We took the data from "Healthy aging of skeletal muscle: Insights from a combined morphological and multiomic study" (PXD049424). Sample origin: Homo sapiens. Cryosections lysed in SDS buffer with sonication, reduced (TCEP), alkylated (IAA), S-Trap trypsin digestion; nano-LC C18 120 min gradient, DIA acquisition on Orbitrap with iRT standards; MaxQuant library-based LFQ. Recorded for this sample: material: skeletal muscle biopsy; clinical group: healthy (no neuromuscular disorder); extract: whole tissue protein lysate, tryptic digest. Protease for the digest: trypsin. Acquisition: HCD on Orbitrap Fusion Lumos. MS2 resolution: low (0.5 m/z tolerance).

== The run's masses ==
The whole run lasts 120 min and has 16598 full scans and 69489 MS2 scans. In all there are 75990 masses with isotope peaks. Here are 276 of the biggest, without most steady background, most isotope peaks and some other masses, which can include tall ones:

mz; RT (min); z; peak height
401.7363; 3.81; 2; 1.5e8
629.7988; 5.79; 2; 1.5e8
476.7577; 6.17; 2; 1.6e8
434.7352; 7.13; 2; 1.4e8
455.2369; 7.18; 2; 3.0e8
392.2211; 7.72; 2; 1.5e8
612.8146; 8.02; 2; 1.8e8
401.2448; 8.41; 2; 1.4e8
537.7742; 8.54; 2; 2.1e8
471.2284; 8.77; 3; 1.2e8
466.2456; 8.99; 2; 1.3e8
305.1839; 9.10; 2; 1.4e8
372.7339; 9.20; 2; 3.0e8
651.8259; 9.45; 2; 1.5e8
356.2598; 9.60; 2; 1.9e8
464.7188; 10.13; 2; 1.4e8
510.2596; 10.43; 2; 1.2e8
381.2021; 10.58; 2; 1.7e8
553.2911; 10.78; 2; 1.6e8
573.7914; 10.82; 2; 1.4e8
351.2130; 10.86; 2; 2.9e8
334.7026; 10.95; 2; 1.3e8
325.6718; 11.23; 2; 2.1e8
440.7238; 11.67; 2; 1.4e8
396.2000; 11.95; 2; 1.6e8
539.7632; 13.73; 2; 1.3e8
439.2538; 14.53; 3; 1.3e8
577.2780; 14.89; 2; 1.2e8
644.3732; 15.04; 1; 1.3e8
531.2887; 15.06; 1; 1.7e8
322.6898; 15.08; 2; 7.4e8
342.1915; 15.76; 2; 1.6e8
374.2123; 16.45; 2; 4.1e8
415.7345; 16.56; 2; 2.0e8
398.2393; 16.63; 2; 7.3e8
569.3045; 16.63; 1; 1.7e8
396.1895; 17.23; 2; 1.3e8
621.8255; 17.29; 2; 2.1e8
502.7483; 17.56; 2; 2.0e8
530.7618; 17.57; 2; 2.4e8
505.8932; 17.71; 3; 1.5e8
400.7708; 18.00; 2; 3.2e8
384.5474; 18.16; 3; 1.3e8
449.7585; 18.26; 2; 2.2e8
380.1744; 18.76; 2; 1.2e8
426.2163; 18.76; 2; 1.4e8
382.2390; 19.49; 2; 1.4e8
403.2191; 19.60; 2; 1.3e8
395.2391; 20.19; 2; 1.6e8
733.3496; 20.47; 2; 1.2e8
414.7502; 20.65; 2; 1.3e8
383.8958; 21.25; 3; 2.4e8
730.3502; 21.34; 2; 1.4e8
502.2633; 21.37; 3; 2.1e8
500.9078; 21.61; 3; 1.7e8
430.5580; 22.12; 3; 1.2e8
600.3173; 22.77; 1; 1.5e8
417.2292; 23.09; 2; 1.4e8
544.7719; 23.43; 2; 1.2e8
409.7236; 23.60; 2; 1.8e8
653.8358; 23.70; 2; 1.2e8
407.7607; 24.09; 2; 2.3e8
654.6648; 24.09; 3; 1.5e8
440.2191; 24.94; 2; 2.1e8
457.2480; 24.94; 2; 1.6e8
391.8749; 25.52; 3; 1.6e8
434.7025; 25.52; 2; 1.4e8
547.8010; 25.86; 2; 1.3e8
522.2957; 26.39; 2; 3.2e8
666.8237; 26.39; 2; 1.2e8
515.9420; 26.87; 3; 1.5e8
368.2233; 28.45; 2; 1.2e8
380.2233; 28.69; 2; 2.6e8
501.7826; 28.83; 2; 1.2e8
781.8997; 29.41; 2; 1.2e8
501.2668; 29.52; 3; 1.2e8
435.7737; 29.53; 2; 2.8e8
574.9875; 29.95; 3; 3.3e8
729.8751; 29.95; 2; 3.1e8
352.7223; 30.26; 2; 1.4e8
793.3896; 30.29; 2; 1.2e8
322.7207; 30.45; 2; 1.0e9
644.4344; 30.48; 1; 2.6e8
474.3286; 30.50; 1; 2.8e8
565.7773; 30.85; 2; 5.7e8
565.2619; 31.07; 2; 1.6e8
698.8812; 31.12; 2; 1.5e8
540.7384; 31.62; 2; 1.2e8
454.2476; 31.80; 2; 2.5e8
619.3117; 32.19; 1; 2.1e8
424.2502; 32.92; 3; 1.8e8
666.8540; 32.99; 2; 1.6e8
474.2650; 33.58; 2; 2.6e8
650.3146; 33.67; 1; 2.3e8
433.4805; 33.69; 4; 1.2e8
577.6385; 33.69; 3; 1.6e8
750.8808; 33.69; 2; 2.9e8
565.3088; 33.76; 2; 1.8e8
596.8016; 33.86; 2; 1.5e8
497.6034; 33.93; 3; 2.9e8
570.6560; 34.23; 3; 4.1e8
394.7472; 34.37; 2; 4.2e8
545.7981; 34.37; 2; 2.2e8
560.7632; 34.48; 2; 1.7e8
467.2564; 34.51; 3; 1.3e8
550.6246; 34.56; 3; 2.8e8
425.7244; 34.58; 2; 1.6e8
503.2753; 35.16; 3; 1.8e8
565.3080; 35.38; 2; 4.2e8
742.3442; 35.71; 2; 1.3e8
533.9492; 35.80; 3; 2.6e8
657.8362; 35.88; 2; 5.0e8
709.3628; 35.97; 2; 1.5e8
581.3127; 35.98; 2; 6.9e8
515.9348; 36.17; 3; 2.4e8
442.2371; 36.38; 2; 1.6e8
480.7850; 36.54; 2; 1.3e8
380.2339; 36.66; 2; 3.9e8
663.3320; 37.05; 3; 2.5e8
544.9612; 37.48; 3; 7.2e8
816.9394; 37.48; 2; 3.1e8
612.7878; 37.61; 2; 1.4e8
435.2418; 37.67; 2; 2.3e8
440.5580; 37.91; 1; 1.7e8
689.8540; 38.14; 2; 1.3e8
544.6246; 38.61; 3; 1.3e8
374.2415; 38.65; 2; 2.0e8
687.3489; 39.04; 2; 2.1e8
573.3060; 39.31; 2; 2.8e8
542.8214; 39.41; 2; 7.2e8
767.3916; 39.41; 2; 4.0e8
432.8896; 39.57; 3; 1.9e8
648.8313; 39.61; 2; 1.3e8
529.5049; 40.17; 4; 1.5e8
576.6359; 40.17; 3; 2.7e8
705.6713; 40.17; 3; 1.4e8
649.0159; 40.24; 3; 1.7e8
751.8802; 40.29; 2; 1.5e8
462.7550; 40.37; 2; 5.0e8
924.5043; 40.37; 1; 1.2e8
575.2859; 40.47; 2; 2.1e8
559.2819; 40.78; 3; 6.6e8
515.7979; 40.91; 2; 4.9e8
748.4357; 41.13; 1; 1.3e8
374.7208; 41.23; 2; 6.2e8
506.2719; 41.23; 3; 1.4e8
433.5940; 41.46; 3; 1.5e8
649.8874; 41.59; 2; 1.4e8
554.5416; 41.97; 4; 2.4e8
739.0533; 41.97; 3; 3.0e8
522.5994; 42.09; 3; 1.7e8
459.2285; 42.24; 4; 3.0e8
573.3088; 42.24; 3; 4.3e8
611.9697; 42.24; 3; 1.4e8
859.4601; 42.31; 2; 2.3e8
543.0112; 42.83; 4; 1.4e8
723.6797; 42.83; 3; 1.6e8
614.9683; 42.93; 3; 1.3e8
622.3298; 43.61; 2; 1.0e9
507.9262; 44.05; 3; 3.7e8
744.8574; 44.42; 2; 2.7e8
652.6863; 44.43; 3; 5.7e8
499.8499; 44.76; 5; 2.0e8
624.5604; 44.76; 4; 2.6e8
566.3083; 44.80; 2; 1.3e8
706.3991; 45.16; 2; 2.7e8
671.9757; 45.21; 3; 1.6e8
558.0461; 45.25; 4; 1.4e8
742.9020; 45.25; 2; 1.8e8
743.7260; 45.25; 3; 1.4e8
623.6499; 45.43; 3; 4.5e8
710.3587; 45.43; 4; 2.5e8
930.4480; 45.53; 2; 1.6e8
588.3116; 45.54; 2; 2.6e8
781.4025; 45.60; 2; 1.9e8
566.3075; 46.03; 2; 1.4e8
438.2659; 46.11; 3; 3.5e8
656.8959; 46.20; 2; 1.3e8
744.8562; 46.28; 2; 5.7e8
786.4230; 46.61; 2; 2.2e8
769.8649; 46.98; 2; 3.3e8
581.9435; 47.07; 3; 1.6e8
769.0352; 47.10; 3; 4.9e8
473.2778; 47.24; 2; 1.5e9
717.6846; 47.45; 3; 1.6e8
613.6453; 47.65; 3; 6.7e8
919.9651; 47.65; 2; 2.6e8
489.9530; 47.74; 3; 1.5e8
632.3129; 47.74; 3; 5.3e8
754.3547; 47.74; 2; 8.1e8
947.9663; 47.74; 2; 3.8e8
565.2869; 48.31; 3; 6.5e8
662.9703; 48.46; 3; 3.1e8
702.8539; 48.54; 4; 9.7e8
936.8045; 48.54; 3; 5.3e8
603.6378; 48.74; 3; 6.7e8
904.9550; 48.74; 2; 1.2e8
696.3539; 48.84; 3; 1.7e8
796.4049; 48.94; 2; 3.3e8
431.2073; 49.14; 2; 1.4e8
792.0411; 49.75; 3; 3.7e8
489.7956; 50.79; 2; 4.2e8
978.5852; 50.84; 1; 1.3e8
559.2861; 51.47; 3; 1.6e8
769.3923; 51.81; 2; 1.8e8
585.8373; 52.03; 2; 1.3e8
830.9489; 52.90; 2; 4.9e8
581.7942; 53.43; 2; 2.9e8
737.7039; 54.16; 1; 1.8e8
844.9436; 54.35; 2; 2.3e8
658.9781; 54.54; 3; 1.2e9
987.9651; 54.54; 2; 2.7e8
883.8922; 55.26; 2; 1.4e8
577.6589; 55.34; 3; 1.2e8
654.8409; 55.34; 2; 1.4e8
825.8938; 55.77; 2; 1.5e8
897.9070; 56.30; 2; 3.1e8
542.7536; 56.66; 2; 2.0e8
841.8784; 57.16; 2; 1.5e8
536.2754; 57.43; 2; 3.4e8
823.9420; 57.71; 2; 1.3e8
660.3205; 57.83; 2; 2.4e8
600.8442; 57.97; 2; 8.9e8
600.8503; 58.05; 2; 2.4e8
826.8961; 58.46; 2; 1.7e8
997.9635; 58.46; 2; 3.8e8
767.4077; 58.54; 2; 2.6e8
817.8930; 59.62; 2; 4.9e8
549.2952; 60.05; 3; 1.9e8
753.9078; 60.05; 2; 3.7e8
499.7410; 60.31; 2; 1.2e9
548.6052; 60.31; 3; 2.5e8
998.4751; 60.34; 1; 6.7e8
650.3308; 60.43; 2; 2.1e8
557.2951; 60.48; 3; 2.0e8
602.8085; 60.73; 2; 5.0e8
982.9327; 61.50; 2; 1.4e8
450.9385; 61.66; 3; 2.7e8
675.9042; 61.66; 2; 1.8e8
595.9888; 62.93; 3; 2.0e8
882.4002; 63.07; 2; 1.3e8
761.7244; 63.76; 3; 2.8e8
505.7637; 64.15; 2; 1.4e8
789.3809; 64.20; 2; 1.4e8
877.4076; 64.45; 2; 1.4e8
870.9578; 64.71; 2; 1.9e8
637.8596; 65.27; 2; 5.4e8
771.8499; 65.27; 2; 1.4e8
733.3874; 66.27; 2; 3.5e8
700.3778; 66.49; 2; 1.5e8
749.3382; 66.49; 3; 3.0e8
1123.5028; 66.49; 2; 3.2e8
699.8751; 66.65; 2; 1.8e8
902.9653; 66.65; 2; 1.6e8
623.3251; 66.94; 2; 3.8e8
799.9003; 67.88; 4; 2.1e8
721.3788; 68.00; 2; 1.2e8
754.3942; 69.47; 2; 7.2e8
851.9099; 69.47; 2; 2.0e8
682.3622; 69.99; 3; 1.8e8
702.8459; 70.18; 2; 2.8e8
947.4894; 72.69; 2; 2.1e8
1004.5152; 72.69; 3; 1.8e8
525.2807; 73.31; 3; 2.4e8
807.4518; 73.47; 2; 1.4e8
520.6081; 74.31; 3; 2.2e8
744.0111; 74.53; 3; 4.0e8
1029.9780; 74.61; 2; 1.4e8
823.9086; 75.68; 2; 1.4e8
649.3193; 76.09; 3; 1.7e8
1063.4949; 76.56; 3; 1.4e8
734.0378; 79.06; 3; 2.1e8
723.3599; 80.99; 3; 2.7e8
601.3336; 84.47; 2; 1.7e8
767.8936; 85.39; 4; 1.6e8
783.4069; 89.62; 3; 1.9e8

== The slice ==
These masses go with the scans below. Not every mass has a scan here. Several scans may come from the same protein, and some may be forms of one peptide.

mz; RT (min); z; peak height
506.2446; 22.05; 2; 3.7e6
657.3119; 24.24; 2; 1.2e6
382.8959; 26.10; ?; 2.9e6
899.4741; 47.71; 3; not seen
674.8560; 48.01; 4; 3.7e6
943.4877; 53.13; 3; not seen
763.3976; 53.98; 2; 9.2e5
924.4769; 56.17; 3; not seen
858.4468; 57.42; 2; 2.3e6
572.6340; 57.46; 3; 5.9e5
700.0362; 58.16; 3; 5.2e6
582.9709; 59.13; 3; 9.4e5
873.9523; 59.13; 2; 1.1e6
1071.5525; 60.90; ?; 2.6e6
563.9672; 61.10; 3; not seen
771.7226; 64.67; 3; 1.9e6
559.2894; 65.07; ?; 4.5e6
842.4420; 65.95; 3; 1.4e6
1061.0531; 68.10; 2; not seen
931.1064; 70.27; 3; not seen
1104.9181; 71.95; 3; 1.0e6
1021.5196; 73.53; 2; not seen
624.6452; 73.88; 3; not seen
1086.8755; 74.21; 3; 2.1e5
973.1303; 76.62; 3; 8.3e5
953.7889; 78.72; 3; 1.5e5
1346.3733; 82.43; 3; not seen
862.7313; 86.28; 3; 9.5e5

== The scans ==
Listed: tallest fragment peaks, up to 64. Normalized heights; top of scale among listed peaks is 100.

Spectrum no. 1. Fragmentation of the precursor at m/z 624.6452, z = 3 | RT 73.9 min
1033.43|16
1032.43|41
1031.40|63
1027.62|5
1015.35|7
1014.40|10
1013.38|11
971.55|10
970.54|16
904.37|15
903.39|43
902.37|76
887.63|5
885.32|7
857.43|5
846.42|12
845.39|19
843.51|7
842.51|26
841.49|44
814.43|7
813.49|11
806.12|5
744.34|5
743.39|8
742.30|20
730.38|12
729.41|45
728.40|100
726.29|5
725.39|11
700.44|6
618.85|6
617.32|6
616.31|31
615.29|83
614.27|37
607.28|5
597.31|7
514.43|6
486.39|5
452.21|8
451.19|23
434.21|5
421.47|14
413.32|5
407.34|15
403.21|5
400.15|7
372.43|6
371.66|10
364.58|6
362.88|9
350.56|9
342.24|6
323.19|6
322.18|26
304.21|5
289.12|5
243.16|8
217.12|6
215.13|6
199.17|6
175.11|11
Fragment assignments:
- y1, 175.11
- y2, 322.18
- y5^2, 371.66
- b3, 403.21
- b7^2, 421.47
- y3-NH3, 434.21
- y3, 451.19
- y3 iso1, 452.21
- b9^2, 514.43
- y4, 614.27
- b5, 615.29
- b5 iso1, 616.31
- a6, 700.44
- y5-NH3, 725.39
- b6, 728.40
- b6 iso1, 729.41
- y5, 742.30
- y5 iso1, 743.39
- b7, 841.49
- b7 iso1, 842.51
- y6, 845.39
- y6 iso1, 846.42
- y7-NH3, 885.32
- y7, 902.37
- y7 iso1, 903.39
- b8, 970.54
- b8 iso1, 971.55
- y8-H2O, 1013.38
- b9, 1027.62
- y8, 1031.40
- y8 iso1, 1032.43
Rank 1: FRVPDLLEGCQYEFR
Estimated probability: 99%
Source protein: Titin (TTN, Q8WZ42)

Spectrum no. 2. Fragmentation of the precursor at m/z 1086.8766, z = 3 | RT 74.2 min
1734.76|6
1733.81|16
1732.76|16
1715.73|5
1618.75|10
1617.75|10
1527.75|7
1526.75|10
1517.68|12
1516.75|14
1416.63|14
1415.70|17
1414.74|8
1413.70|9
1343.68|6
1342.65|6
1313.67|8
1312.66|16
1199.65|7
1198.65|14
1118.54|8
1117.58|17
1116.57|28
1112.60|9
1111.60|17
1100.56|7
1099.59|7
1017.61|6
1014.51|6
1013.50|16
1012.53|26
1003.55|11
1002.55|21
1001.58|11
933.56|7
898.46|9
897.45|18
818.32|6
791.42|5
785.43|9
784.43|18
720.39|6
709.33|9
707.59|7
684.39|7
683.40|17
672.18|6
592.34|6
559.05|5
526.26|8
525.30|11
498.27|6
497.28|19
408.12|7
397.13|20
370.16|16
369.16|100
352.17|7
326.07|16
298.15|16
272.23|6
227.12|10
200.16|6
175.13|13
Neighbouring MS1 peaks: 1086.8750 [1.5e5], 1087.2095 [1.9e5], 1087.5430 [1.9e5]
Fragment assignments:
- y1, 175.13
- y2, 272.23
- a3, 298.15
- b3, 326.07
- y3-NH3, 352.17
- y3, 369.16
- y3 iso1, 370.16
- b4, 397.13
- y4, 497.28
- y4 iso1, 498.27
- b5, 525.30
- b11^2, 559.05
- y5, 683.40
- y5 iso1, 684.39
- b14^2, 707.59
- b7, 709.33
- y6, 784.43
- y6 iso1, 785.43
- y7, 897.45
- y7 iso1, 898.46
- b10, 1002.55
- b10 iso1, 1003.55
- y8, 1012.53
- y8 iso1, 1013.50
- b11-NH3, 1099.59
- y9, 1111.60
- y9 iso1, 1112.60
- b11, 1116.57
- b11 iso1, 1117.58
- y10, 1198.65
- y10 iso1, 1199.65
- y11, 1312.66
- y11 iso1, 1313.67
- b13, 1342.65
- b13 iso1, 1343.68
- b14, 1413.70
- b14 iso1, 1414.74
- y12, 1415.70
- y12 iso1, 1416.63
- y13, 1516.75
- y13 iso1, 1517.68
- b15, 1526.75
- b15 iso1, 1527.75
- y14, 1617.75
- y14 iso1, 1618.75
- y15-NH3, 1715.73
- y15, 1732.76
- y15 iso1, 1733.81
Rank 1: DPIAKPSPPVNPEAIDTTCNSVDLTWQPPR
Estimated probability: 99%
Source protein: Titin (TTN, Q8WZ42)

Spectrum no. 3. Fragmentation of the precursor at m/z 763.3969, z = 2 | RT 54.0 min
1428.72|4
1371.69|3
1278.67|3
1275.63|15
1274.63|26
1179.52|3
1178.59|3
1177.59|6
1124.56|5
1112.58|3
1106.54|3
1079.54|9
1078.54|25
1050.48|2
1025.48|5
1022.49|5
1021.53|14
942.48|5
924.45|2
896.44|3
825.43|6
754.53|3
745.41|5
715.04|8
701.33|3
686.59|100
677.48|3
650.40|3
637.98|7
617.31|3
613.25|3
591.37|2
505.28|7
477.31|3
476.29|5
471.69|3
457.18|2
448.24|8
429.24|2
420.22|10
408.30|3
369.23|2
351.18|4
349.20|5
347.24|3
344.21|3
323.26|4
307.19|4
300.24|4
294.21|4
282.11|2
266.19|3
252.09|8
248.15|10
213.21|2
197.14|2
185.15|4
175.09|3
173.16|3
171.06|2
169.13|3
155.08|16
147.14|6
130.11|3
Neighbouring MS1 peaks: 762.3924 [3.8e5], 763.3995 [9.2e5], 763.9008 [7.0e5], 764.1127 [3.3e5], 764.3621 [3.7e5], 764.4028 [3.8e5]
Fragment assignments:
- y1-NH3, 130.11
- y1, 147.14
- b2, 155.08
- y2, 248.15
- b3, 252.09
- y3, 347.24
- b4, 349.20
- a5, 420.22
- b5, 448.24
- y4, 476.29
- b6, 505.28
- y5, 591.37
- y12^2, 637.98
- y13^2, 686.59
- b8, 701.33
- y14^2, 715.04
- precursor-H2O^2, 754.53
- y7, 825.43
- y8, 924.45
- y9, 1021.53
- b11, 1050.48
- y10, 1078.54
- y10 iso1, 1079.54
- y11, 1177.59
- y11 iso1, 1178.59
- b12, 1179.52
- y12, 1274.63
- y12 iso1, 1275.63
- b13, 1278.67
- y13, 1371.69
- y14, 1428.72
Rank 1: PGPPVGPVSFDEVTK
Estimated probability: 99%
Source protein: Titin (TTN, Q8WZ42)

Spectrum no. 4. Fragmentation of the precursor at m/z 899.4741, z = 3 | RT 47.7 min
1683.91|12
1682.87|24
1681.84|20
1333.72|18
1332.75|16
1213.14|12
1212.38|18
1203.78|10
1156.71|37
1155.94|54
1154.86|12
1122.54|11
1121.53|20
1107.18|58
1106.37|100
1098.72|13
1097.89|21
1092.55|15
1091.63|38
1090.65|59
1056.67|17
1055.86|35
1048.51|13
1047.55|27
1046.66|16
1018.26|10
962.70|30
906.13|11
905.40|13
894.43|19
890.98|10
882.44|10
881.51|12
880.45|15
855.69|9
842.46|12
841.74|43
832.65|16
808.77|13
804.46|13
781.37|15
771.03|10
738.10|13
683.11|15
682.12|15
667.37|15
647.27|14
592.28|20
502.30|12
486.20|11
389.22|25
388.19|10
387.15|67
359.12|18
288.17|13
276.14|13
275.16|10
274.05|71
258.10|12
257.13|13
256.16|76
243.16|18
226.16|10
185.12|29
Fragment assignments:
- b3-H2O, 256.16
- b3, 274.05
- y2, 276.14
- a4, 359.12
- b4, 387.15
- b4 iso1, 388.19
- y3, 389.22
- b5, 486.20
- y4, 502.30
- y5-H2O, 647.27
- y12^2, 667.37
- b12^2, 683.11
- y20^3, 771.03
- y21^3, 808.77
- y15^2, 841.74
- y7, 880.45
- y16^2, 905.40
- y17^2, 962.70
- y18-H2O^2, 1046.66
- y18^2, 1055.86
- y9, 1090.65
- y9 iso1, 1091.63
- y19^2, 1106.37
- b21^2, 1154.86
- y20^2, 1155.94
- y21^2, 1212.38
- y12, 1332.75
- y15, 1681.84
- y15 iso1, 1682.87
Rank 1: DSALVTWNKPHDGGKPITNYILEK
Estimated probability: 99%
Source protein: Titin (TTN, Q8WZ42)

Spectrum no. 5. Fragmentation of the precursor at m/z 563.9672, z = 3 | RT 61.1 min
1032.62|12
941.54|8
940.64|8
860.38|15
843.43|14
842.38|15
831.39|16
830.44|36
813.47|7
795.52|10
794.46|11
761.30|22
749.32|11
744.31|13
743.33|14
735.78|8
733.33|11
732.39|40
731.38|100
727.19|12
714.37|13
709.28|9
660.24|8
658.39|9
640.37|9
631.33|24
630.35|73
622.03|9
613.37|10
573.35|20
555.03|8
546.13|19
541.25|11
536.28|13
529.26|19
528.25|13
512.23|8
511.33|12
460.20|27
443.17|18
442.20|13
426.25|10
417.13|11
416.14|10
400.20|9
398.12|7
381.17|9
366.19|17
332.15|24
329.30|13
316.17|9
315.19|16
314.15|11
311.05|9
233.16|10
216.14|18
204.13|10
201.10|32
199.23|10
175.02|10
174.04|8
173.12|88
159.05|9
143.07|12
Fragment assignments:
- a2, 173.12
- b2, 201.10
- y2, 204.13
- y3-H2O, 314.15
- y3, 332.15
- y7^2, 366.19
- b4-H2O, 398.12
- b4, 416.14
- y4-H2O, 442.20
- y4-NH3, 443.17
- y4, 460.20
- b5, 529.26
- y5, 573.35
- y6, 630.35
- y6 iso1, 631.33
- b6, 658.39
- y7-NH3, 714.37
- y7, 731.38
- y7 iso1, 732.39
- b7-H2O, 743.33
- b7, 761.30
- y8-NH3, 813.47
- y8, 830.44
- y8 iso1, 831.39
- b8-H2O, 842.38
- b8, 860.38
Rank 1: TVTNLECVVTGLQQGK
Estimated probability: 99%
Source protein: Titin (TTN, Q8WZ42)

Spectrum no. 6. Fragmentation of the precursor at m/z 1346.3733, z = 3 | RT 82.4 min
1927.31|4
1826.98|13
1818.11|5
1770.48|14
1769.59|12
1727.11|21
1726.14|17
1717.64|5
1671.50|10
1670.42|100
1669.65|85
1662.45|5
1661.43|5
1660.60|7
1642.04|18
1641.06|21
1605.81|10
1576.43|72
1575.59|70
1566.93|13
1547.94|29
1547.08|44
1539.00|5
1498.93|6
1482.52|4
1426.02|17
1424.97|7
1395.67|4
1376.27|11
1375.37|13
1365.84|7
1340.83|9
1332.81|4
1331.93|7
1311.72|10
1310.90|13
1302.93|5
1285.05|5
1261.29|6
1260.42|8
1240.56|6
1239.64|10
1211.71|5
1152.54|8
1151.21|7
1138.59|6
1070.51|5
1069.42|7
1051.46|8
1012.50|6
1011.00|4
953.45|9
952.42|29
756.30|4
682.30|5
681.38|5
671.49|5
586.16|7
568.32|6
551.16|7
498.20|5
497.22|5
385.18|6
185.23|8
Fragment assignments:
- b2, 185.23
- b4, 385.18
- b6-H2O, 568.32
- b7-H2O, 681.38
- b8, 756.30
- y18-H2O^2 or y18-NH3^2, 1051.46
- y31^3, 1151.21
- y20^2, 1152.54
- y10, 1211.71
- y22^2, 1260.42
- y23^2 or y11, 1310.90
- y24^2, 1375.37
- y25^2, 1424.97
- y27^2, 1547.08
- y28^2, 1575.59
- y29^2, 1641.06
- y30-H2O^2, 1660.60
- y30^2, 1669.65
- y31^2, 1726.14
- y32^2, 1769.59
Rank 1: IAAENSIGMGPFVETSEALVIREPITVPERPEDLEVK with an M+1 precursor
Estimated probability: 30%
Could also be: none of these, probability 70%
Source protein: Titin (TTN, Q8WZ42), if the peptide is right

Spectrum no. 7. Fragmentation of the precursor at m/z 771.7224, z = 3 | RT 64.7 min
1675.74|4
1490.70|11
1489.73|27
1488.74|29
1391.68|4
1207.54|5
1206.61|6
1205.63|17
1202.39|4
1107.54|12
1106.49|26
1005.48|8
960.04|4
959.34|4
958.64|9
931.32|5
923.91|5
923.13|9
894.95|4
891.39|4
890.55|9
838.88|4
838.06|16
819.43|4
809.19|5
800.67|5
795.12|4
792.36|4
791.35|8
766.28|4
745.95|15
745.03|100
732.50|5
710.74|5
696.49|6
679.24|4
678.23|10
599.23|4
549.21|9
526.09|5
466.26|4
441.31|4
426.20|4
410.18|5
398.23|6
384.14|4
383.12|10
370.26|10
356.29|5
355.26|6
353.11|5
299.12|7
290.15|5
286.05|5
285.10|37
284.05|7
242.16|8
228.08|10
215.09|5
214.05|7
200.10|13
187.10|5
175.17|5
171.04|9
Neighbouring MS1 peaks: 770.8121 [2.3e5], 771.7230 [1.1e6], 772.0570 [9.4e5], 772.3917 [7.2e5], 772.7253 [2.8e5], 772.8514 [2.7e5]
Fragment assignments:
- b2, 171.04
- y1, 175.17
- b4^2, 200.10
- b3, 285.10
- y2, 290.15
- a4, 370.26
- b4, 398.23
- y4, 549.21
- y5, 678.23
- y13^2, 745.03
- y6, 791.35
- y6 iso1, 792.36
- y15^2, 838.06
- y7, 890.55
- y7 iso1, 891.39
- y17^2, 923.13
- y18^2, 958.64
- y8, 1005.48
- y9, 1106.49
- y9 iso1, 1107.54
- y10, 1205.63
- y10 iso1, 1206.61
- y12, 1391.68
- y13, 1488.74
- y13 iso1, 1489.73
Rank 1: AVNIAGIGEPGEVTDVIEMKDR
Estimated probability: 90%
Source protein: Titin (TTN, Q8WZ42)

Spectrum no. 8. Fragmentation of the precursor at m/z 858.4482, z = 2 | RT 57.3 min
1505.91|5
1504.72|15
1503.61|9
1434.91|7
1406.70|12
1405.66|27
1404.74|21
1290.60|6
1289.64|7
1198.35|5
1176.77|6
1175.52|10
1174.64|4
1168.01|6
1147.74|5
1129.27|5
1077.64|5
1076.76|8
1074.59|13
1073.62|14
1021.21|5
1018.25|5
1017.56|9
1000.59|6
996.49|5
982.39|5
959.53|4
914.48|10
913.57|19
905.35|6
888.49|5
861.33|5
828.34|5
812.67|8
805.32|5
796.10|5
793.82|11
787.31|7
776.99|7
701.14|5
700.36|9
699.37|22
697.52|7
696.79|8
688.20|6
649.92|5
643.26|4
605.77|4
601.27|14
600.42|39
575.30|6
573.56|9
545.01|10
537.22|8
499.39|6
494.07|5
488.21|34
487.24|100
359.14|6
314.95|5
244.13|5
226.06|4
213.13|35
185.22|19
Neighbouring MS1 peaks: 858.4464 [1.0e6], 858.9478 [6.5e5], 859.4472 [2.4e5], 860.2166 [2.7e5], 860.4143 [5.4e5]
Fragment assignments:
- a2, 185.22
- b2, 213.13
- y2-H2O, 244.13
- y4, 487.24
- y4 iso1, 488.21
- y9^2, 537.22
- y5, 600.42
- y5 iso1, 601.27
- b6, 643.26
- y6, 699.37
- y6 iso1, 700.36
- y7, 812.67
- y8, 913.57
- y8 iso1, 914.48
- b9, 1017.56
- y9, 1073.62
- y10, 1174.64
- y11, 1289.64
- y11 iso1, 1290.60
- y12, 1404.74
- y13, 1503.61
Rank 1: LVVDDTC[+57.0215]TLVIPQSR
Estimated probability: 90%
Source protein: Titin (TTN, Q8WZ42)

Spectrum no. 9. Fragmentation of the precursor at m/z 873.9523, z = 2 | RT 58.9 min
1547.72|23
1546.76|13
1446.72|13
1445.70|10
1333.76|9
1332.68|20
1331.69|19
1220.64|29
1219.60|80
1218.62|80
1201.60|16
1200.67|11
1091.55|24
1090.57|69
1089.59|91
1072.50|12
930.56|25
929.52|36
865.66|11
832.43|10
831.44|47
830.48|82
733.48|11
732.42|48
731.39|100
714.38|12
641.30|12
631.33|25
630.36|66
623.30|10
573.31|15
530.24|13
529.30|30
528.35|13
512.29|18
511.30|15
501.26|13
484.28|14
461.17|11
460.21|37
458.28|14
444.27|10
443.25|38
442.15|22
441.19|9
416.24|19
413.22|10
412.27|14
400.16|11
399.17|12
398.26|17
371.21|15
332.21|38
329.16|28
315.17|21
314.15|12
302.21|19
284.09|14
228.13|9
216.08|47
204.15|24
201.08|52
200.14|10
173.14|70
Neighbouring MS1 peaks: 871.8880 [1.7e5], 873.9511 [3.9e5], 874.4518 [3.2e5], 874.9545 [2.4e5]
Relative to scan 5, this peptide measures about 57.01 Da heavier. Shared peaks include scan 5's b5, y2, y3, y4, y5, y6, y7 and y8.
Fragment assignments:
- a2, 173.14
- b2, 201.08
- y2, 204.15
- b3-H2O, 284.09
- b3, 302.21
- y3-H2O, 314.15
- y3-NH3, 315.17
- y3, 332.21
- b4-H2O, 398.26
- b4, 416.24
- y4-H2O, 442.15
- y4-NH3, 443.25
- y4-NH3 iso1, 444.27
- y4, 460.21
- y4 iso1, 461.17
- a5, 501.26
- b5-H2O, 511.30
- b5-NH3, 512.29
- b5, 529.30
- b5 iso1, 530.24
- y5, 573.31
- y6, 630.36
- y6 iso1, 631.33
- b6-NH3, 641.30
- y7-NH3 or y13-H2O^2, 714.38
- y7, 731.39
- y7 iso1, 732.42
- y8, 830.48
- y8 iso1, 831.44
- y9, 929.52
- y9 iso1, 930.56
- y10-NH3, 1072.50
- y10, 1089.59
- y10 iso1, 1090.57
- y11-H2O, 1200.67
- y11-NH3, 1201.60
- y11, 1218.62
- y12, 1331.69
- y13, 1445.70
- y14, 1546.76
Rank 1: TVTNLEC[+57.0215]VVTGLQQGK
Estimated probability: 90%
Source protein: Titin (TTN, Q8WZ42)

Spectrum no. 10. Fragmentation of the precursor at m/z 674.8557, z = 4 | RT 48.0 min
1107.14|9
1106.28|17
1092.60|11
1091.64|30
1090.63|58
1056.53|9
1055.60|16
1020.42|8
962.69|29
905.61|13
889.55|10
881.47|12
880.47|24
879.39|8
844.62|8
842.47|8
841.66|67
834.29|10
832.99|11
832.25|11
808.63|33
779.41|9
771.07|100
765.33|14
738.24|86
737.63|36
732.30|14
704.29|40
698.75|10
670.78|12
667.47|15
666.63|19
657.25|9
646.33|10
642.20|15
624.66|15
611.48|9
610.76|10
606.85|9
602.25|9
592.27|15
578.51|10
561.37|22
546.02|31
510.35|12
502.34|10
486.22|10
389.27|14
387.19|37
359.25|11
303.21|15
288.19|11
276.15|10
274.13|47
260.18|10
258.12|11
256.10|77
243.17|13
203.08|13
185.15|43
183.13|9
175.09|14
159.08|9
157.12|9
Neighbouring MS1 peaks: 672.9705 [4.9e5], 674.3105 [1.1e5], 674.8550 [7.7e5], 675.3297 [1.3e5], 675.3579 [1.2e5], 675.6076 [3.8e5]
The same neutral mass as scan 4, at another charge and at about the same time. Shared peaks include that scan's y9, y15^2, y16^2, y17^2, y18^2, y19^2, y20^3 and y21^3.
Fragment assignments:
- imm(W), 159.08
- a2, 175.09
- b2-H2O, 185.15
- b2, 203.08
- b3-H2O, 256.10
- y2-H2O, 258.12
- b3, 274.13
- y2, 276.15
- b4, 387.19
- y3, 389.27
- b5, 486.22
- y4, 502.34
- y9^2, 546.02
- y17^3, 642.20
- y18^3, 704.29
- y20^3, 771.07
- y6, 779.41
- y21^3, 808.63
- y15^2, 841.66
- y7, 880.47
- y7 iso1, 881.47
- y16^2, 905.61
- y17^2, 962.69
- y18^2, 1055.60
- y9, 1090.63
- y9 iso1, 1091.64
- y19^2, 1106.28
Rank 1: DSALVTWNKPHDGGKPITNYILEK
Estimated probability: 99%
Source protein: Titin (TTN, Q8WZ42)

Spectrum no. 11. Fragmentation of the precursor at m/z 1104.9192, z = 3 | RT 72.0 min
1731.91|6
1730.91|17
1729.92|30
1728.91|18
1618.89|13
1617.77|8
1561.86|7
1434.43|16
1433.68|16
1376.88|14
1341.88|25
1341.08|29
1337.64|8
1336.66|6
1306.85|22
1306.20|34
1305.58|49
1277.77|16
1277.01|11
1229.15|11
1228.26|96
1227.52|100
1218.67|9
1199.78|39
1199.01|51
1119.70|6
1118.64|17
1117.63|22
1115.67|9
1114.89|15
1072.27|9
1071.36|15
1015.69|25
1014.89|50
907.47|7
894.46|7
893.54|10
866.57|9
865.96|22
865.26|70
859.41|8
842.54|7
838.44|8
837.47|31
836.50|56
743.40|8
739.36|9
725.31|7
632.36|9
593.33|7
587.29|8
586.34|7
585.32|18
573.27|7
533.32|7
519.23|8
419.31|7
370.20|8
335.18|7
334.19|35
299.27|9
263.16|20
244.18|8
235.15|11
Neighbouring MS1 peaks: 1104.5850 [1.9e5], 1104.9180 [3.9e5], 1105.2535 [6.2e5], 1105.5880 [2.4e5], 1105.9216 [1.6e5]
Fragment assignments: nothing assigned
Rank 1: no peptide assigned

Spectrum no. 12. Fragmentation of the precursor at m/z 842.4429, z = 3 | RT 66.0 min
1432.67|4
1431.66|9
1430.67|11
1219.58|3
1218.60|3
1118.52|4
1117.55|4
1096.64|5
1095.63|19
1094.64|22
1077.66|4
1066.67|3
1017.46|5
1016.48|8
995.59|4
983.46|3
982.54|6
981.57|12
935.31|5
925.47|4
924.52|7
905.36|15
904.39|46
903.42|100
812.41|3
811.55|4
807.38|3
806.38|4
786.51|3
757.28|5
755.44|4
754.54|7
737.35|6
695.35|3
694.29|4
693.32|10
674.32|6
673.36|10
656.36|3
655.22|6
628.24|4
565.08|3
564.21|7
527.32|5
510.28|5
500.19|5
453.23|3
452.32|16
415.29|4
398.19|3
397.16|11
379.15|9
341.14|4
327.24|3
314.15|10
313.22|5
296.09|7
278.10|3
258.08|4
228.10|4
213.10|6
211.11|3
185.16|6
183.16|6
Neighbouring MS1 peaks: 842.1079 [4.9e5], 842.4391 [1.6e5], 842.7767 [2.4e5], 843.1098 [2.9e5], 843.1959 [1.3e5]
Fragment assignments:
- b2-NH3, 211.11
- b2, 228.10
- y2-H2O, 258.08
- y7^2, 452.32
- y4, 564.21
- y5, 693.32
- y5 iso1, 694.29
- b7-H2O, 737.35
- y6, 806.38
- y7, 903.42
- y7 iso1, 904.39
- b19^2, 981.57
- y8, 1016.48
- y8 iso1, 1017.46
- b11-H2O, 1077.66
- y9, 1117.55
- y10, 1218.60
- y10 iso1, 1219.58
- y12, 1430.67
- y12 iso1, 1431.66
Rank 1: VKAEN[+0.9840]IVGLGLPDTTIPIEC[+57.0215]QEK
Estimated probability: 80%
Could also be: none of these, probability 20%
Source protein: Titin (TTN, Q8WZ42), if the peptide is right

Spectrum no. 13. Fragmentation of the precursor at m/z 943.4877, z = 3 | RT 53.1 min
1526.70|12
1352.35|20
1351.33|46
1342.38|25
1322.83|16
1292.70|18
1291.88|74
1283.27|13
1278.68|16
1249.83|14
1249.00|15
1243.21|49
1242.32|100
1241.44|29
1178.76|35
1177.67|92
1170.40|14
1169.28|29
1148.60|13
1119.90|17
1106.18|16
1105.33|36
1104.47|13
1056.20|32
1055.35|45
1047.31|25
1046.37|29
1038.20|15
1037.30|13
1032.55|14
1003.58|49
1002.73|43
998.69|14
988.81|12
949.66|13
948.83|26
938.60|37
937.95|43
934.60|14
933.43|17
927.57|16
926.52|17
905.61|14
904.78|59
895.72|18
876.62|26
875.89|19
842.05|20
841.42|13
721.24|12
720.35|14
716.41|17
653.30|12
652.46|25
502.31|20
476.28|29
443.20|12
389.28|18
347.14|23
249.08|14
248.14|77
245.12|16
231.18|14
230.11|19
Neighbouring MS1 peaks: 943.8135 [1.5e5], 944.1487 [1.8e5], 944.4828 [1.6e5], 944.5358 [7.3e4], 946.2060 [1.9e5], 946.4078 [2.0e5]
Against scan 3, this peptide measures about 1302.66 Da heavier. Shared peaks include scan 3's y2, y3, y4 and y11.
Fragment assignments:
- y2-H2O, 230.11
- y2, 248.14
- y3, 347.14
- y4, 476.28
- b11^2, 652.46
- y16^2, 841.42
- b16^2 or y24-H2O^3, 875.89
- b17^2, 904.78
- b8, 933.43
- y18^2, 948.83
- b19^2, 1002.73
- b9, 1032.55
- b20^2 or y20-H2O^2, 1046.37
- y20^2, 1055.35
- y21^2, 1104.47
- b21^2, 1119.90
- y11, 1177.67
- y11 iso1, 1178.76
- b23^2, 1241.44
- y23^2, 1249.00
Rank 1: KGFC[+57.0215]QVNVVDRPGPPVGPVSFDEVTK
Estimated probability: 99%
Source protein: Titin (TTN, Q8WZ42)

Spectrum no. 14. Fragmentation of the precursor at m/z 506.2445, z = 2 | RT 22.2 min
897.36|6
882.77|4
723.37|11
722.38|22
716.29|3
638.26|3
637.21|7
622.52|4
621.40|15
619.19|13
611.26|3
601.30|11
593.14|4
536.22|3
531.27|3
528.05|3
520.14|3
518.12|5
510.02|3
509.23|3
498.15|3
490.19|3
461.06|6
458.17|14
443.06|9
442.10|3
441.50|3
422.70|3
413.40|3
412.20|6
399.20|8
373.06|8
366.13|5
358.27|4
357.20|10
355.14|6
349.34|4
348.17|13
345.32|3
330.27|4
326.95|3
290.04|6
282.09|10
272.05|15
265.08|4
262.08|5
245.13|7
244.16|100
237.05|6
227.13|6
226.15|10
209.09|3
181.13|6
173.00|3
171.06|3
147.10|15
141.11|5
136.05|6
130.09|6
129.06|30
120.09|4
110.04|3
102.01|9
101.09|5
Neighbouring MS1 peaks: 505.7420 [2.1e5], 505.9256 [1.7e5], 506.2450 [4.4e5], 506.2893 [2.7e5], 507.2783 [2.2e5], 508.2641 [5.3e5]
Fragment assignments:
- a1, 102.01
- y1-H2O, 129.06
- imm(Y), 136.05
- y1, 147.10
- y2-H2O, 226.15
- y2, 244.16
- a2, 262.08
- b2-H2O, 272.05
- b2, 290.04
- y3, 357.20
- b3-H2O, 373.06
- y4, 458.17
- b4-H2O, 536.22
- y5, 621.40
- y5 iso1, 622.52
- b5-H2O, 637.21
- b5-H2O iso1, 638.26
- y6, 722.38
- y6 iso1, 723.37
Rank 1: EC[+57.0215]TYTIPK
Estimated probability: 99%
Source protein: Titin (TTN, Q8WZ42)

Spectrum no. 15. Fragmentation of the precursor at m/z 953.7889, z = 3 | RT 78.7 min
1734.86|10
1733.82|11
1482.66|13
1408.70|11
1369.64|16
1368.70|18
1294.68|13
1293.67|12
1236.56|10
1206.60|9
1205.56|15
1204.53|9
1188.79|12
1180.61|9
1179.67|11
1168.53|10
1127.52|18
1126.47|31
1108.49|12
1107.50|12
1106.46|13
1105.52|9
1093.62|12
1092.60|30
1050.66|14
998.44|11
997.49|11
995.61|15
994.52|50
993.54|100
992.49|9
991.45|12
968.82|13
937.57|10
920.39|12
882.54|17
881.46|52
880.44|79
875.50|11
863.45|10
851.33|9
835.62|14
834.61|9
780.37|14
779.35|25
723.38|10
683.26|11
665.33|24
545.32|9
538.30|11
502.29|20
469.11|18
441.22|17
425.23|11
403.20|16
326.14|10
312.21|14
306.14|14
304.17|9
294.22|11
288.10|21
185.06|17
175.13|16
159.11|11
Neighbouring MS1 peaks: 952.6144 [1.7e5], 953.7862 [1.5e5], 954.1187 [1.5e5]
Fragment assignments:
- imm(W), 159.11
- y1, 175.13
- b2-H2O, 185.06
- b3-H2O, 288.10
- y2, 304.17
- b3, 306.14
- y3, 403.20
- y7^2 or a4, 441.22
- b4, 469.11
- y4, 502.29
- y5, 665.33
- b6, 683.26
- y6, 779.35
- y6 iso1, 780.37
- b7-H2O, 851.33
- y7-NH3, 863.45
- b16-H2O^2, 875.50
- y7, 880.44
- y7 iso1, 881.46
- y8, 993.54
- y8 iso1, 994.52
- b8, 997.49
- y9, 1092.60
- y9 iso1, 1093.62
- b9-H2O, 1108.49
- b9, 1126.47
- b9 iso1, 1127.52
- y10, 1179.67
- y10 iso1, 1180.61
- b10-H2O, 1205.56
- b10-H2O iso1, 1206.60
- y11, 1236.56
- y12, 1293.67
- y12 iso1, 1294.68
- y13, 1408.70
- y16, 1733.82
- y16 iso1, 1734.86
Rank 1: DSCYLTWKEPLDDGGSVITNYVVER
Estimated probability: 99%
Source protein: Titin (TTN, Q8WZ42)

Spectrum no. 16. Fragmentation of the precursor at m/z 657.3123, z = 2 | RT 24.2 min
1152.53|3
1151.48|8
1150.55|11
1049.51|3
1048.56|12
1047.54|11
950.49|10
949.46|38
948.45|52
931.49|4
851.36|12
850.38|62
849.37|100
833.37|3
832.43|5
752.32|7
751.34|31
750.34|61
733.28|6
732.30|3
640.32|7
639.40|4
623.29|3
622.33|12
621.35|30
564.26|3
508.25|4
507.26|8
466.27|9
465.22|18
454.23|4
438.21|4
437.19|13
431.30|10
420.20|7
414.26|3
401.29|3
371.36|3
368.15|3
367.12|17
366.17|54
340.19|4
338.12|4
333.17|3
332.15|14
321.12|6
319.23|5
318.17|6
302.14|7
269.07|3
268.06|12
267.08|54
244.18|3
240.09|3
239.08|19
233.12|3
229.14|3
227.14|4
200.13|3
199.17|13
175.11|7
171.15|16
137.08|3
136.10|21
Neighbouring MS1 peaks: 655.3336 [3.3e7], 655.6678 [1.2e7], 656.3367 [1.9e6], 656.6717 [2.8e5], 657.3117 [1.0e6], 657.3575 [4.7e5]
Fragment assignments:
- y1, 175.11
- a2, 239.08
- y2-H2O, 244.18
- b2, 267.08
- a3, 338.12
- b3, 366.17
- b3 iso1, 367.12
- y4, 420.20
- a4, 437.19
- b4, 465.22
- y5, 507.26
- y5 iso1, 508.25
- b5, 564.26
- y6, 621.35
- y6 iso1, 622.33
- y7-H2O, 732.30
- y7-NH3, 733.28
- y7, 750.34
- y7 iso1, 751.34
- y8-NH3, 832.43
- y8-NH3 iso1, 833.37
- y8, 849.37
- y8 iso1, 850.38
- y9-NH3, 931.49
- y9, 948.45
- y9 iso1, 949.46
- y10, 1047.54
- y11, 1150.55
- y11 iso1, 1151.48
Rank 1: YCVVVENSTGSR
Estimated probability: 99%
Source protein: Titin (TTN, Q8WZ42)

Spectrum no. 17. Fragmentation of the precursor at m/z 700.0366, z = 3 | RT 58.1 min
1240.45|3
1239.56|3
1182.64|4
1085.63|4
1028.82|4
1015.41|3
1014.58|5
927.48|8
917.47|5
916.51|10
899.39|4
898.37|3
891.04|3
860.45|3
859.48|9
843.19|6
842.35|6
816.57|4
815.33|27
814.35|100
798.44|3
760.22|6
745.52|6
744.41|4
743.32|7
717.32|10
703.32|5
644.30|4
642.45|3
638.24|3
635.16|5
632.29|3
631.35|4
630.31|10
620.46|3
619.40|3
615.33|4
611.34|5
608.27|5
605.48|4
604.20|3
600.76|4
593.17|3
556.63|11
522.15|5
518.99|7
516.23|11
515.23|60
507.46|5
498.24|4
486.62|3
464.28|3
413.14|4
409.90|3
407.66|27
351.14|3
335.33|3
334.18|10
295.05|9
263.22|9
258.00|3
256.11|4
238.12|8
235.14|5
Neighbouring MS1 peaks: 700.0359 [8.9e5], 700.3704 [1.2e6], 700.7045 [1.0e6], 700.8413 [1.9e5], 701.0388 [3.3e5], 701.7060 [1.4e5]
Fragment assignments:
- a2, 235.14
- b2, 263.22
- b3, 334.18
- y8^2, 407.66
- y9^2, 464.28
- y5, 515.23
- y5 iso1, 516.23
- b6-NH3, 615.33
- y6, 630.31
- y6 iso1, 631.35
- b7, 703.32
- y7, 717.32
- b8-NH3, 743.32
- y8, 814.35
- y8 iso1, 815.33
- b9, 859.48
- b9 iso1, 860.45
- b10, 916.51
- b10 iso1, 917.47
- y9, 927.48
- y10, 1014.58
- y10 iso1, 1015.41
- y11, 1085.63
- y12, 1182.64
- y13, 1239.56
Rank 1: VYAINAAGVGPASLPSDPATAR
Estimated probability: 99%
Source protein: Titin (TTN, Q8WZ42)

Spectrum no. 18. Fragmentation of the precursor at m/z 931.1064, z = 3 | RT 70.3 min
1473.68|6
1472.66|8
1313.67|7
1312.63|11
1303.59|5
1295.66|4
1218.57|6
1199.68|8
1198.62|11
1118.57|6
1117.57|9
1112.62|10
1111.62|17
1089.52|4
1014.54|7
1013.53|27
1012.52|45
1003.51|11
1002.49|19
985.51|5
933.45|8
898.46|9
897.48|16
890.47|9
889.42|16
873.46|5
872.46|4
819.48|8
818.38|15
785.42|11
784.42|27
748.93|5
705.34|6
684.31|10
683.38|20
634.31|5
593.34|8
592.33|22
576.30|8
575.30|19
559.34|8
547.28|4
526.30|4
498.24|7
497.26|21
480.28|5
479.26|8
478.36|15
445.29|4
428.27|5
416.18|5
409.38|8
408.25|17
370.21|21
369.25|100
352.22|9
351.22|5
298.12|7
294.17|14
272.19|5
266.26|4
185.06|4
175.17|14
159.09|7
Against scan 2, this peptide measures about 467.31 Da lighter. The peaks in common include that scan's y4, y5, y6, y7, y8, y9, y10 and y11.
Fragment assignments:
- imm(W), 159.09
- y1, 175.17
- b2, 185.06
- y2, 272.19
- y3-NH3, 352.22
- y3, 369.25
- y3 iso1, 370.21
- b5, 478.36
- y4, 497.26
- y4 iso1, 498.24
- b6-NH3, 575.30
- b6-NH3 iso1, 576.30
- b6, 592.33
- b6 iso1, 593.34
- y5, 683.38
- y5 iso1, 684.31
- y6, 784.42
- y6 iso1, 785.42
- b8, 818.38
- b8 iso1, 819.48
- b9-NH3, 872.46
- b9, 889.42
- y7, 897.48
- y7 iso1, 898.46
- b10-NH3, 985.51
- b10, 1002.49
- b10 iso1, 1003.51
- y8, 1012.52
- y8 iso1, 1013.53
- a11, 1089.52
- y9, 1111.62
- y9 iso1, 1112.62
- b11, 1117.57
- b11 iso1, 1118.57
- y10, 1198.62
- y10 iso1, 1199.68
- b12, 1218.57
- y11, 1312.63
- y11 iso1, 1313.67
- y12, 1472.66
- y12 iso1, 1473.68
Rank 1: PSPPVNPEAIDTTC[+57.0215]NSVDLTWQPPR
Estimated probability: 90%
Source protein: Titin (TTN, Q8WZ42)

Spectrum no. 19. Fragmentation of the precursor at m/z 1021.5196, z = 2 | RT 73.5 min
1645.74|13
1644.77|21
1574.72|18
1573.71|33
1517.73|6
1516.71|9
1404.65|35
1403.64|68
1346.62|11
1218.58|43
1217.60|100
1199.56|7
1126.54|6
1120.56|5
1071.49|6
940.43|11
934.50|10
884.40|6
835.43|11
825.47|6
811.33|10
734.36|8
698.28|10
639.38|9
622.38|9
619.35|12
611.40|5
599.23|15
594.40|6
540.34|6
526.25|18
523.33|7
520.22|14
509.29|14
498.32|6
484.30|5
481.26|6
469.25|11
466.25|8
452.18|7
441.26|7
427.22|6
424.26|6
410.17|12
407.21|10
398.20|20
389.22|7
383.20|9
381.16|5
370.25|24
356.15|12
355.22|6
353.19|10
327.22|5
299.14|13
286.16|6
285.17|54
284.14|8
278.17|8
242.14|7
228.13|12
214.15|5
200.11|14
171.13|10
Against scan 7, this peptide measures about 271.12 Da lighter. The peaks in common include scan 7's b2, b3 and b4. Shifted by that mass: scan 7's y4 to 278.17 (y2 here), y5 to 407.21 (y3 here), y6 to 520.22 (y4 here), y7 to 619.35 (y5 here), y8 to 734.36 (y6 here).
Fragment assignments:
- b2, 171.13
- y2, 278.17
- b3, 285.17
- a4, 370.25
- b4-NH3, 381.16
- y3-H2O, 389.22
- b4, 398.20
- y3, 407.21
- a5, 441.26
- b5-NH3, 452.18
- b5, 469.25
- a6, 498.32
- b6-NH3, 509.29
- y4, 520.22
- b6, 526.25
- a7, 611.40
- y5, 619.35
- b7-NH3, 622.38
- b7, 639.38
- y6, 734.36
- b9, 825.47
- y7, 835.43
- y8, 934.50
- y10, 1120.56
- y11-H2O, 1199.56
- y11, 1217.60
- y11 iso1, 1218.58
- y12, 1346.62
- y13, 1403.64
- y13 iso1, 1404.65
- y14, 1516.71
- y14 iso1, 1517.73
- y15, 1573.71
- y15 iso1, 1574.72
- y16, 1644.77
- y16 iso1, 1645.74
Rank 1: AVNIAGIGEPGEVTDVIEMK
Estimated probability: 90%
Source protein: Titin (TTN, Q8WZ42)

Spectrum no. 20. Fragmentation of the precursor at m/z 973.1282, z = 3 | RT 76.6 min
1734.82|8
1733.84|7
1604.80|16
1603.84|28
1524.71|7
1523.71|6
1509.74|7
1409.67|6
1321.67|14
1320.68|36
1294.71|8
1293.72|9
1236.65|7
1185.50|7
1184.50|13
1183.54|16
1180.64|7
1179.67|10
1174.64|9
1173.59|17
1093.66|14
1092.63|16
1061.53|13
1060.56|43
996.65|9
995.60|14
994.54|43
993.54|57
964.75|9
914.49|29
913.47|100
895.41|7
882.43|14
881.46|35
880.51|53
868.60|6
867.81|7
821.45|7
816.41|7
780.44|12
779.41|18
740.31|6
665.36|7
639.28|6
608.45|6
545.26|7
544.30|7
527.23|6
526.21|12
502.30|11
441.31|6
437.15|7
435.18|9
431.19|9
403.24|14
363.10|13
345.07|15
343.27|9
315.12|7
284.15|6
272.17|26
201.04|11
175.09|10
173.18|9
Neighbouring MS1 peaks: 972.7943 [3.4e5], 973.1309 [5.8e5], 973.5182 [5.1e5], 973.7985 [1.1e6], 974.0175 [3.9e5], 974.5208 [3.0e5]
Fragment assignments:
- y1, 175.09
- b3-H2O, 345.07
- b3, 363.10
- y3, 403.24
- y4, 502.30
- b4, 526.21
- b5, 639.28
- y5, 665.36
- b6, 740.31
- y6, 779.41
- y6 iso1, 780.44
- y7, 880.51
- y7 iso1, 881.46
- y8, 993.54
- y8 iso1, 994.54
- b19-H2O^2, 1060.56
- y9, 1092.63
- y10, 1179.67
- y10 iso1, 1180.64
- b9, 1183.54
- b9 iso1, 1184.50
- y11, 1236.65
- y12, 1293.72
- y12 iso1, 1294.71
- y14, 1523.71
- y14 iso1, 1524.71
- y16, 1733.84
- y16 iso1, 1734.82
Rank 1: DSC[+57.0215]YLTWKEPLDDGGSVITNYVVER with an M+1 precursor
Estimated probability: 70%
Could also be: none of these, probability 30%
Source protein: Titin (TTN, Q8WZ42), if the peptide is right

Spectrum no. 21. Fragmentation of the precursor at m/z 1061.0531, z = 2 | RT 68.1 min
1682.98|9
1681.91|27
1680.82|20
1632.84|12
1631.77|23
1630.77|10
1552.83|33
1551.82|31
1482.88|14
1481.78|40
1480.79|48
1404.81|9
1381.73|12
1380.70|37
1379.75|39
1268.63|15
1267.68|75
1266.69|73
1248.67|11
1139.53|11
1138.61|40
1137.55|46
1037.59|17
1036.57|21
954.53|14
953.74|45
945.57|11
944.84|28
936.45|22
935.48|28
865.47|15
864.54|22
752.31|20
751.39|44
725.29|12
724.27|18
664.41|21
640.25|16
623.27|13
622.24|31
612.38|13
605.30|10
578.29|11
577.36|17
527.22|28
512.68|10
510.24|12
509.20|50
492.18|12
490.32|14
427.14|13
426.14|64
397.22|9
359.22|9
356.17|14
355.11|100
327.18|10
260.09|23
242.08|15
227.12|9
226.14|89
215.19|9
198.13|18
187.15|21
Fragment assignments:
- a2, 187.15
- b2-NH3, 198.13
- b2, 215.19
- y2-H2O, 242.08
- y2, 260.09
- y3, 359.22
- y4, 490.32
- y5, 577.36
- y6, 664.41
- b7-H2O, 724.27
- y7, 751.39
- y7 iso1, 752.31
- y8, 864.54
- y8 iso1, 865.47
- y9, 935.48
- y10, 1036.57
- y10 iso1, 1037.59
- y11, 1137.55
- y11 iso1, 1138.61
- y12-H2O, 1248.67
- y12, 1266.69
- y13, 1379.75
- y13 iso1, 1380.70
- y14, 1480.79
- y14 iso1, 1481.78
- y15, 1551.82
- y15 iso1, 1552.83
- b16, 1631.77
- b16 iso1, 1632.84
- y16, 1680.82
Rank 1: TLPQ[+0.9840]EATIETTAISSSMVIK
Estimated probability: 35%
Could also be: TLPQEATIETTAISSSMVIK with an M+1 precursor, probability 30%; none of these, probability 35%
Source protein: Titin (TTN, Q8WZ42), if the peptide is right

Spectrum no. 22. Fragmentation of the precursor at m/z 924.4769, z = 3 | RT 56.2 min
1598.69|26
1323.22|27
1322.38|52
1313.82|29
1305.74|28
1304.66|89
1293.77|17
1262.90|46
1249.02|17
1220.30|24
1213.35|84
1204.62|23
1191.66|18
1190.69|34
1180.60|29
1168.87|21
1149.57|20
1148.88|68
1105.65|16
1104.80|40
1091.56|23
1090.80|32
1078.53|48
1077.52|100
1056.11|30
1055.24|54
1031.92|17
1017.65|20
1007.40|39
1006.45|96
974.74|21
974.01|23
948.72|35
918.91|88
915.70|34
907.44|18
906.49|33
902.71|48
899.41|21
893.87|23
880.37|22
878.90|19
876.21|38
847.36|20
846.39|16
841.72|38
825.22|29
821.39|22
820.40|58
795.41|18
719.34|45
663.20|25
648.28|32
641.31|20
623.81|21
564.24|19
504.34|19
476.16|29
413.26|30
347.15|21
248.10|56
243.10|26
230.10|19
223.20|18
Compared with scan 13, this peptide measures about 57.03 Da lighter. Recurring here: that scan's y2, y3, y4, y16^2, y18^2, y20^2 and y21^2. Shifted by that mass, divided by the ion's charge: that scan's b11^2 to 623.81, b19^2 to 974.01, b23^2 to 1213.35, y23^2 to 1220.30.
Fragment assignments:
- y2-H2O, 230.10
- y2, 248.10
- y3, 347.15
- y7^2, 413.26
- y4, 476.16
- b5, 564.24
- b11^2, 623.81
- b6, 663.20
- y7, 825.22
- y16^2, 841.72
- b16^2, 847.36
- y17^2, 899.41
- b18-H2O^2, 915.70
- y18^2, 948.72
- b19^2, 974.01
- b20^2, 1017.65
- y20^2, 1055.24
- b21^2 or b10, 1090.80
- y21^2, 1104.80
- b22^2, 1148.88
- y22^2, 1168.87
- b23^2, 1213.35
- y23^2, 1220.30
- b24^2, 1262.90
- y24^2, 1293.77
- y25^2, 1322.38
Rank 1: KGFCQVNVVDRPGPPVGPVSFDEVTK
Estimated probability: 99%
Source protein: Titin (TTN, Q8WZ42)

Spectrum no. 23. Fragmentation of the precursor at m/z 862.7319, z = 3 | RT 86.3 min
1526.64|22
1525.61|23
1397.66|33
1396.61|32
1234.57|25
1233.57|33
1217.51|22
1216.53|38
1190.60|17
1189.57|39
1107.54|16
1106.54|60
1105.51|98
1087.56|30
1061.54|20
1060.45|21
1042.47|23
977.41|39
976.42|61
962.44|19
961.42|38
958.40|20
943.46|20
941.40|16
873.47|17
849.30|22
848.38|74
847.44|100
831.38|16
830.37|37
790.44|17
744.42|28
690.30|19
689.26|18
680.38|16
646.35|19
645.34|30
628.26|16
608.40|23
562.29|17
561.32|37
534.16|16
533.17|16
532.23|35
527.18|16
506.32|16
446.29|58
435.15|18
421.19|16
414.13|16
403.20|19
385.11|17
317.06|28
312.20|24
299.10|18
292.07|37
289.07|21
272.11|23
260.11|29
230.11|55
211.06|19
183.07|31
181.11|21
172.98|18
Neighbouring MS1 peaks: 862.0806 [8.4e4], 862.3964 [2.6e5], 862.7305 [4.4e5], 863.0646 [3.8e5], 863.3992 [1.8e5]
Fragment assignments:
- b2, 172.98
- b3, 230.11
- y2, 260.11
- a4, 289.07
- b4-H2O, 299.10
- b4, 317.06
- b5, 414.13
- y3, 446.29
- b6, 527.18
- y4, 561.32
- y4 iso1, 562.29
- b7, 628.26
- y5, 689.26
- y11-H2O^2, 690.30
- y6, 790.44
- b9-H2O or y7-NH3, 830.37
- y7, 847.44
- b10-H2O, 943.46
- y8-H2O, 958.40
- b10, 961.42
- b10 iso1, 962.44
- y8, 976.42
- y8 iso1, 977.41
- b11, 1060.45
- y9, 1105.51
- y9 iso1, 1106.54
- b12, 1189.57
- b12 iso1, 1190.60
- y10-H2O, 1216.53
- y10, 1234.57
- y11, 1397.66
Rank 1: DGGSPITGYLVEYQ[+0.9840]EEGTQDWIK
Estimated probability: 65%
Could also be: DGGSPITGYLVEYQEEGTQDWIK with an M+1 precursor, probability 25%
Source protein: Titin (TTN, Q8WZ42)

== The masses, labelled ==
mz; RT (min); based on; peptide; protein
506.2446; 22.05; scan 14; EC[+57.0215]TYTIPK; TTN
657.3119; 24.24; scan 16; YCVVVENSTGSR; TTN
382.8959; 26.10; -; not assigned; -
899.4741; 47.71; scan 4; DSALVTWNKPHDGGKPITNYILEK; TTN
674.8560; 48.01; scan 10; DSALVTWNKPHDGGKPITNYILEK; TTN
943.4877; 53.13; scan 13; KGFC[+57.0215]QVNVVDRPGPPVGPVSFDEVTK; TTN
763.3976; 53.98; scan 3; PGPPVGPVSFDEVTK; TTN
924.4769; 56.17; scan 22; KGFCQVNVVDRPGPPVGPVSFDEVTK; TTN
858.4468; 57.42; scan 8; LVVDDTC[+57.0215]TLVIPQSR; TTN
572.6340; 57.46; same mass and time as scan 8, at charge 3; LVVDDTC[+57.0215]TLVIPQSR; TTN
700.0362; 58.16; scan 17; VYAINAAGVGPASLPSDPATAR; TTN
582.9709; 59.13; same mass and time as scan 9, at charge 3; TVTNLEC[+57.0215]VVTGLQQGK; TTN
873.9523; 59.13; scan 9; TVTNLEC[+57.0215]VVTGLQQGK; TTN
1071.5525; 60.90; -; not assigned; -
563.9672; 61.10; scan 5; TVTNLECVVTGLQQGK; TTN
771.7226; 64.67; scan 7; AVNIAGIGEPGEVTDVIEMKDR; TTN
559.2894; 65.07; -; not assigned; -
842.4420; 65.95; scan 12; VKAEN[+0.9840]IVGLGLPDTTIPIEC[+57.0215]QEK (uncertain); TTN, if the peptide is right
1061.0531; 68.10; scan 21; TLPQ[+0.9840]EATIETTAISSSMVIK (only a guess); TTN, if the peptide is right
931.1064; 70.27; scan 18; PSPPVNPEAIDTTC[+57.0215]NSVDLTWQPPR; TTN
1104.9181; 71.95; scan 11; not assigned; -
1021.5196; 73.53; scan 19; AVNIAGIGEPGEVTDVIEMK; TTN
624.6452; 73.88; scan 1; FRVPDLLEGCQYEFR; TTN
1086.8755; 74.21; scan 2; DPIAKPSPPVNPEAIDTTCNSVDLTWQPPR; TTN
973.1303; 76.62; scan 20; DSC[+57.0215]YLTWKEPLDDGGSVITNYVVER with an M+1 precursor (uncertain); TTN, if the peptide is right
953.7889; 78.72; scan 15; DSCYLTWKEPLDDGGSVITNYVVER; TTN
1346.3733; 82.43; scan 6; IAAENSIGMGPFVETSEALVIREPITVPERPEDLEVK with an M+1 precursor (only a guess); TTN, if the peptide is right
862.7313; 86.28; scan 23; DGGSPITGYLVEYQ[+0.9840]EEGTQDWIK (uncertain); TTN

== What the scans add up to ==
- Scans 1, 2, 3, 4, 5, 7, 8, 9, 10, 13, 14, 15, 16, 17, 18, 19, 22 and 23: 15 peptides of Titin (TTN, Q8WZ42). These scans cover residues 17100-17114, 17200-17207, 17322-17343, 17424-17445, 17816-17853, 17953-17976, 17998-18012, 18035-18064, 18251-18275, 18363-18385 and 18388-18403 of its 34350 residues. Scans 6, 12, 20 and 21 may belong here too.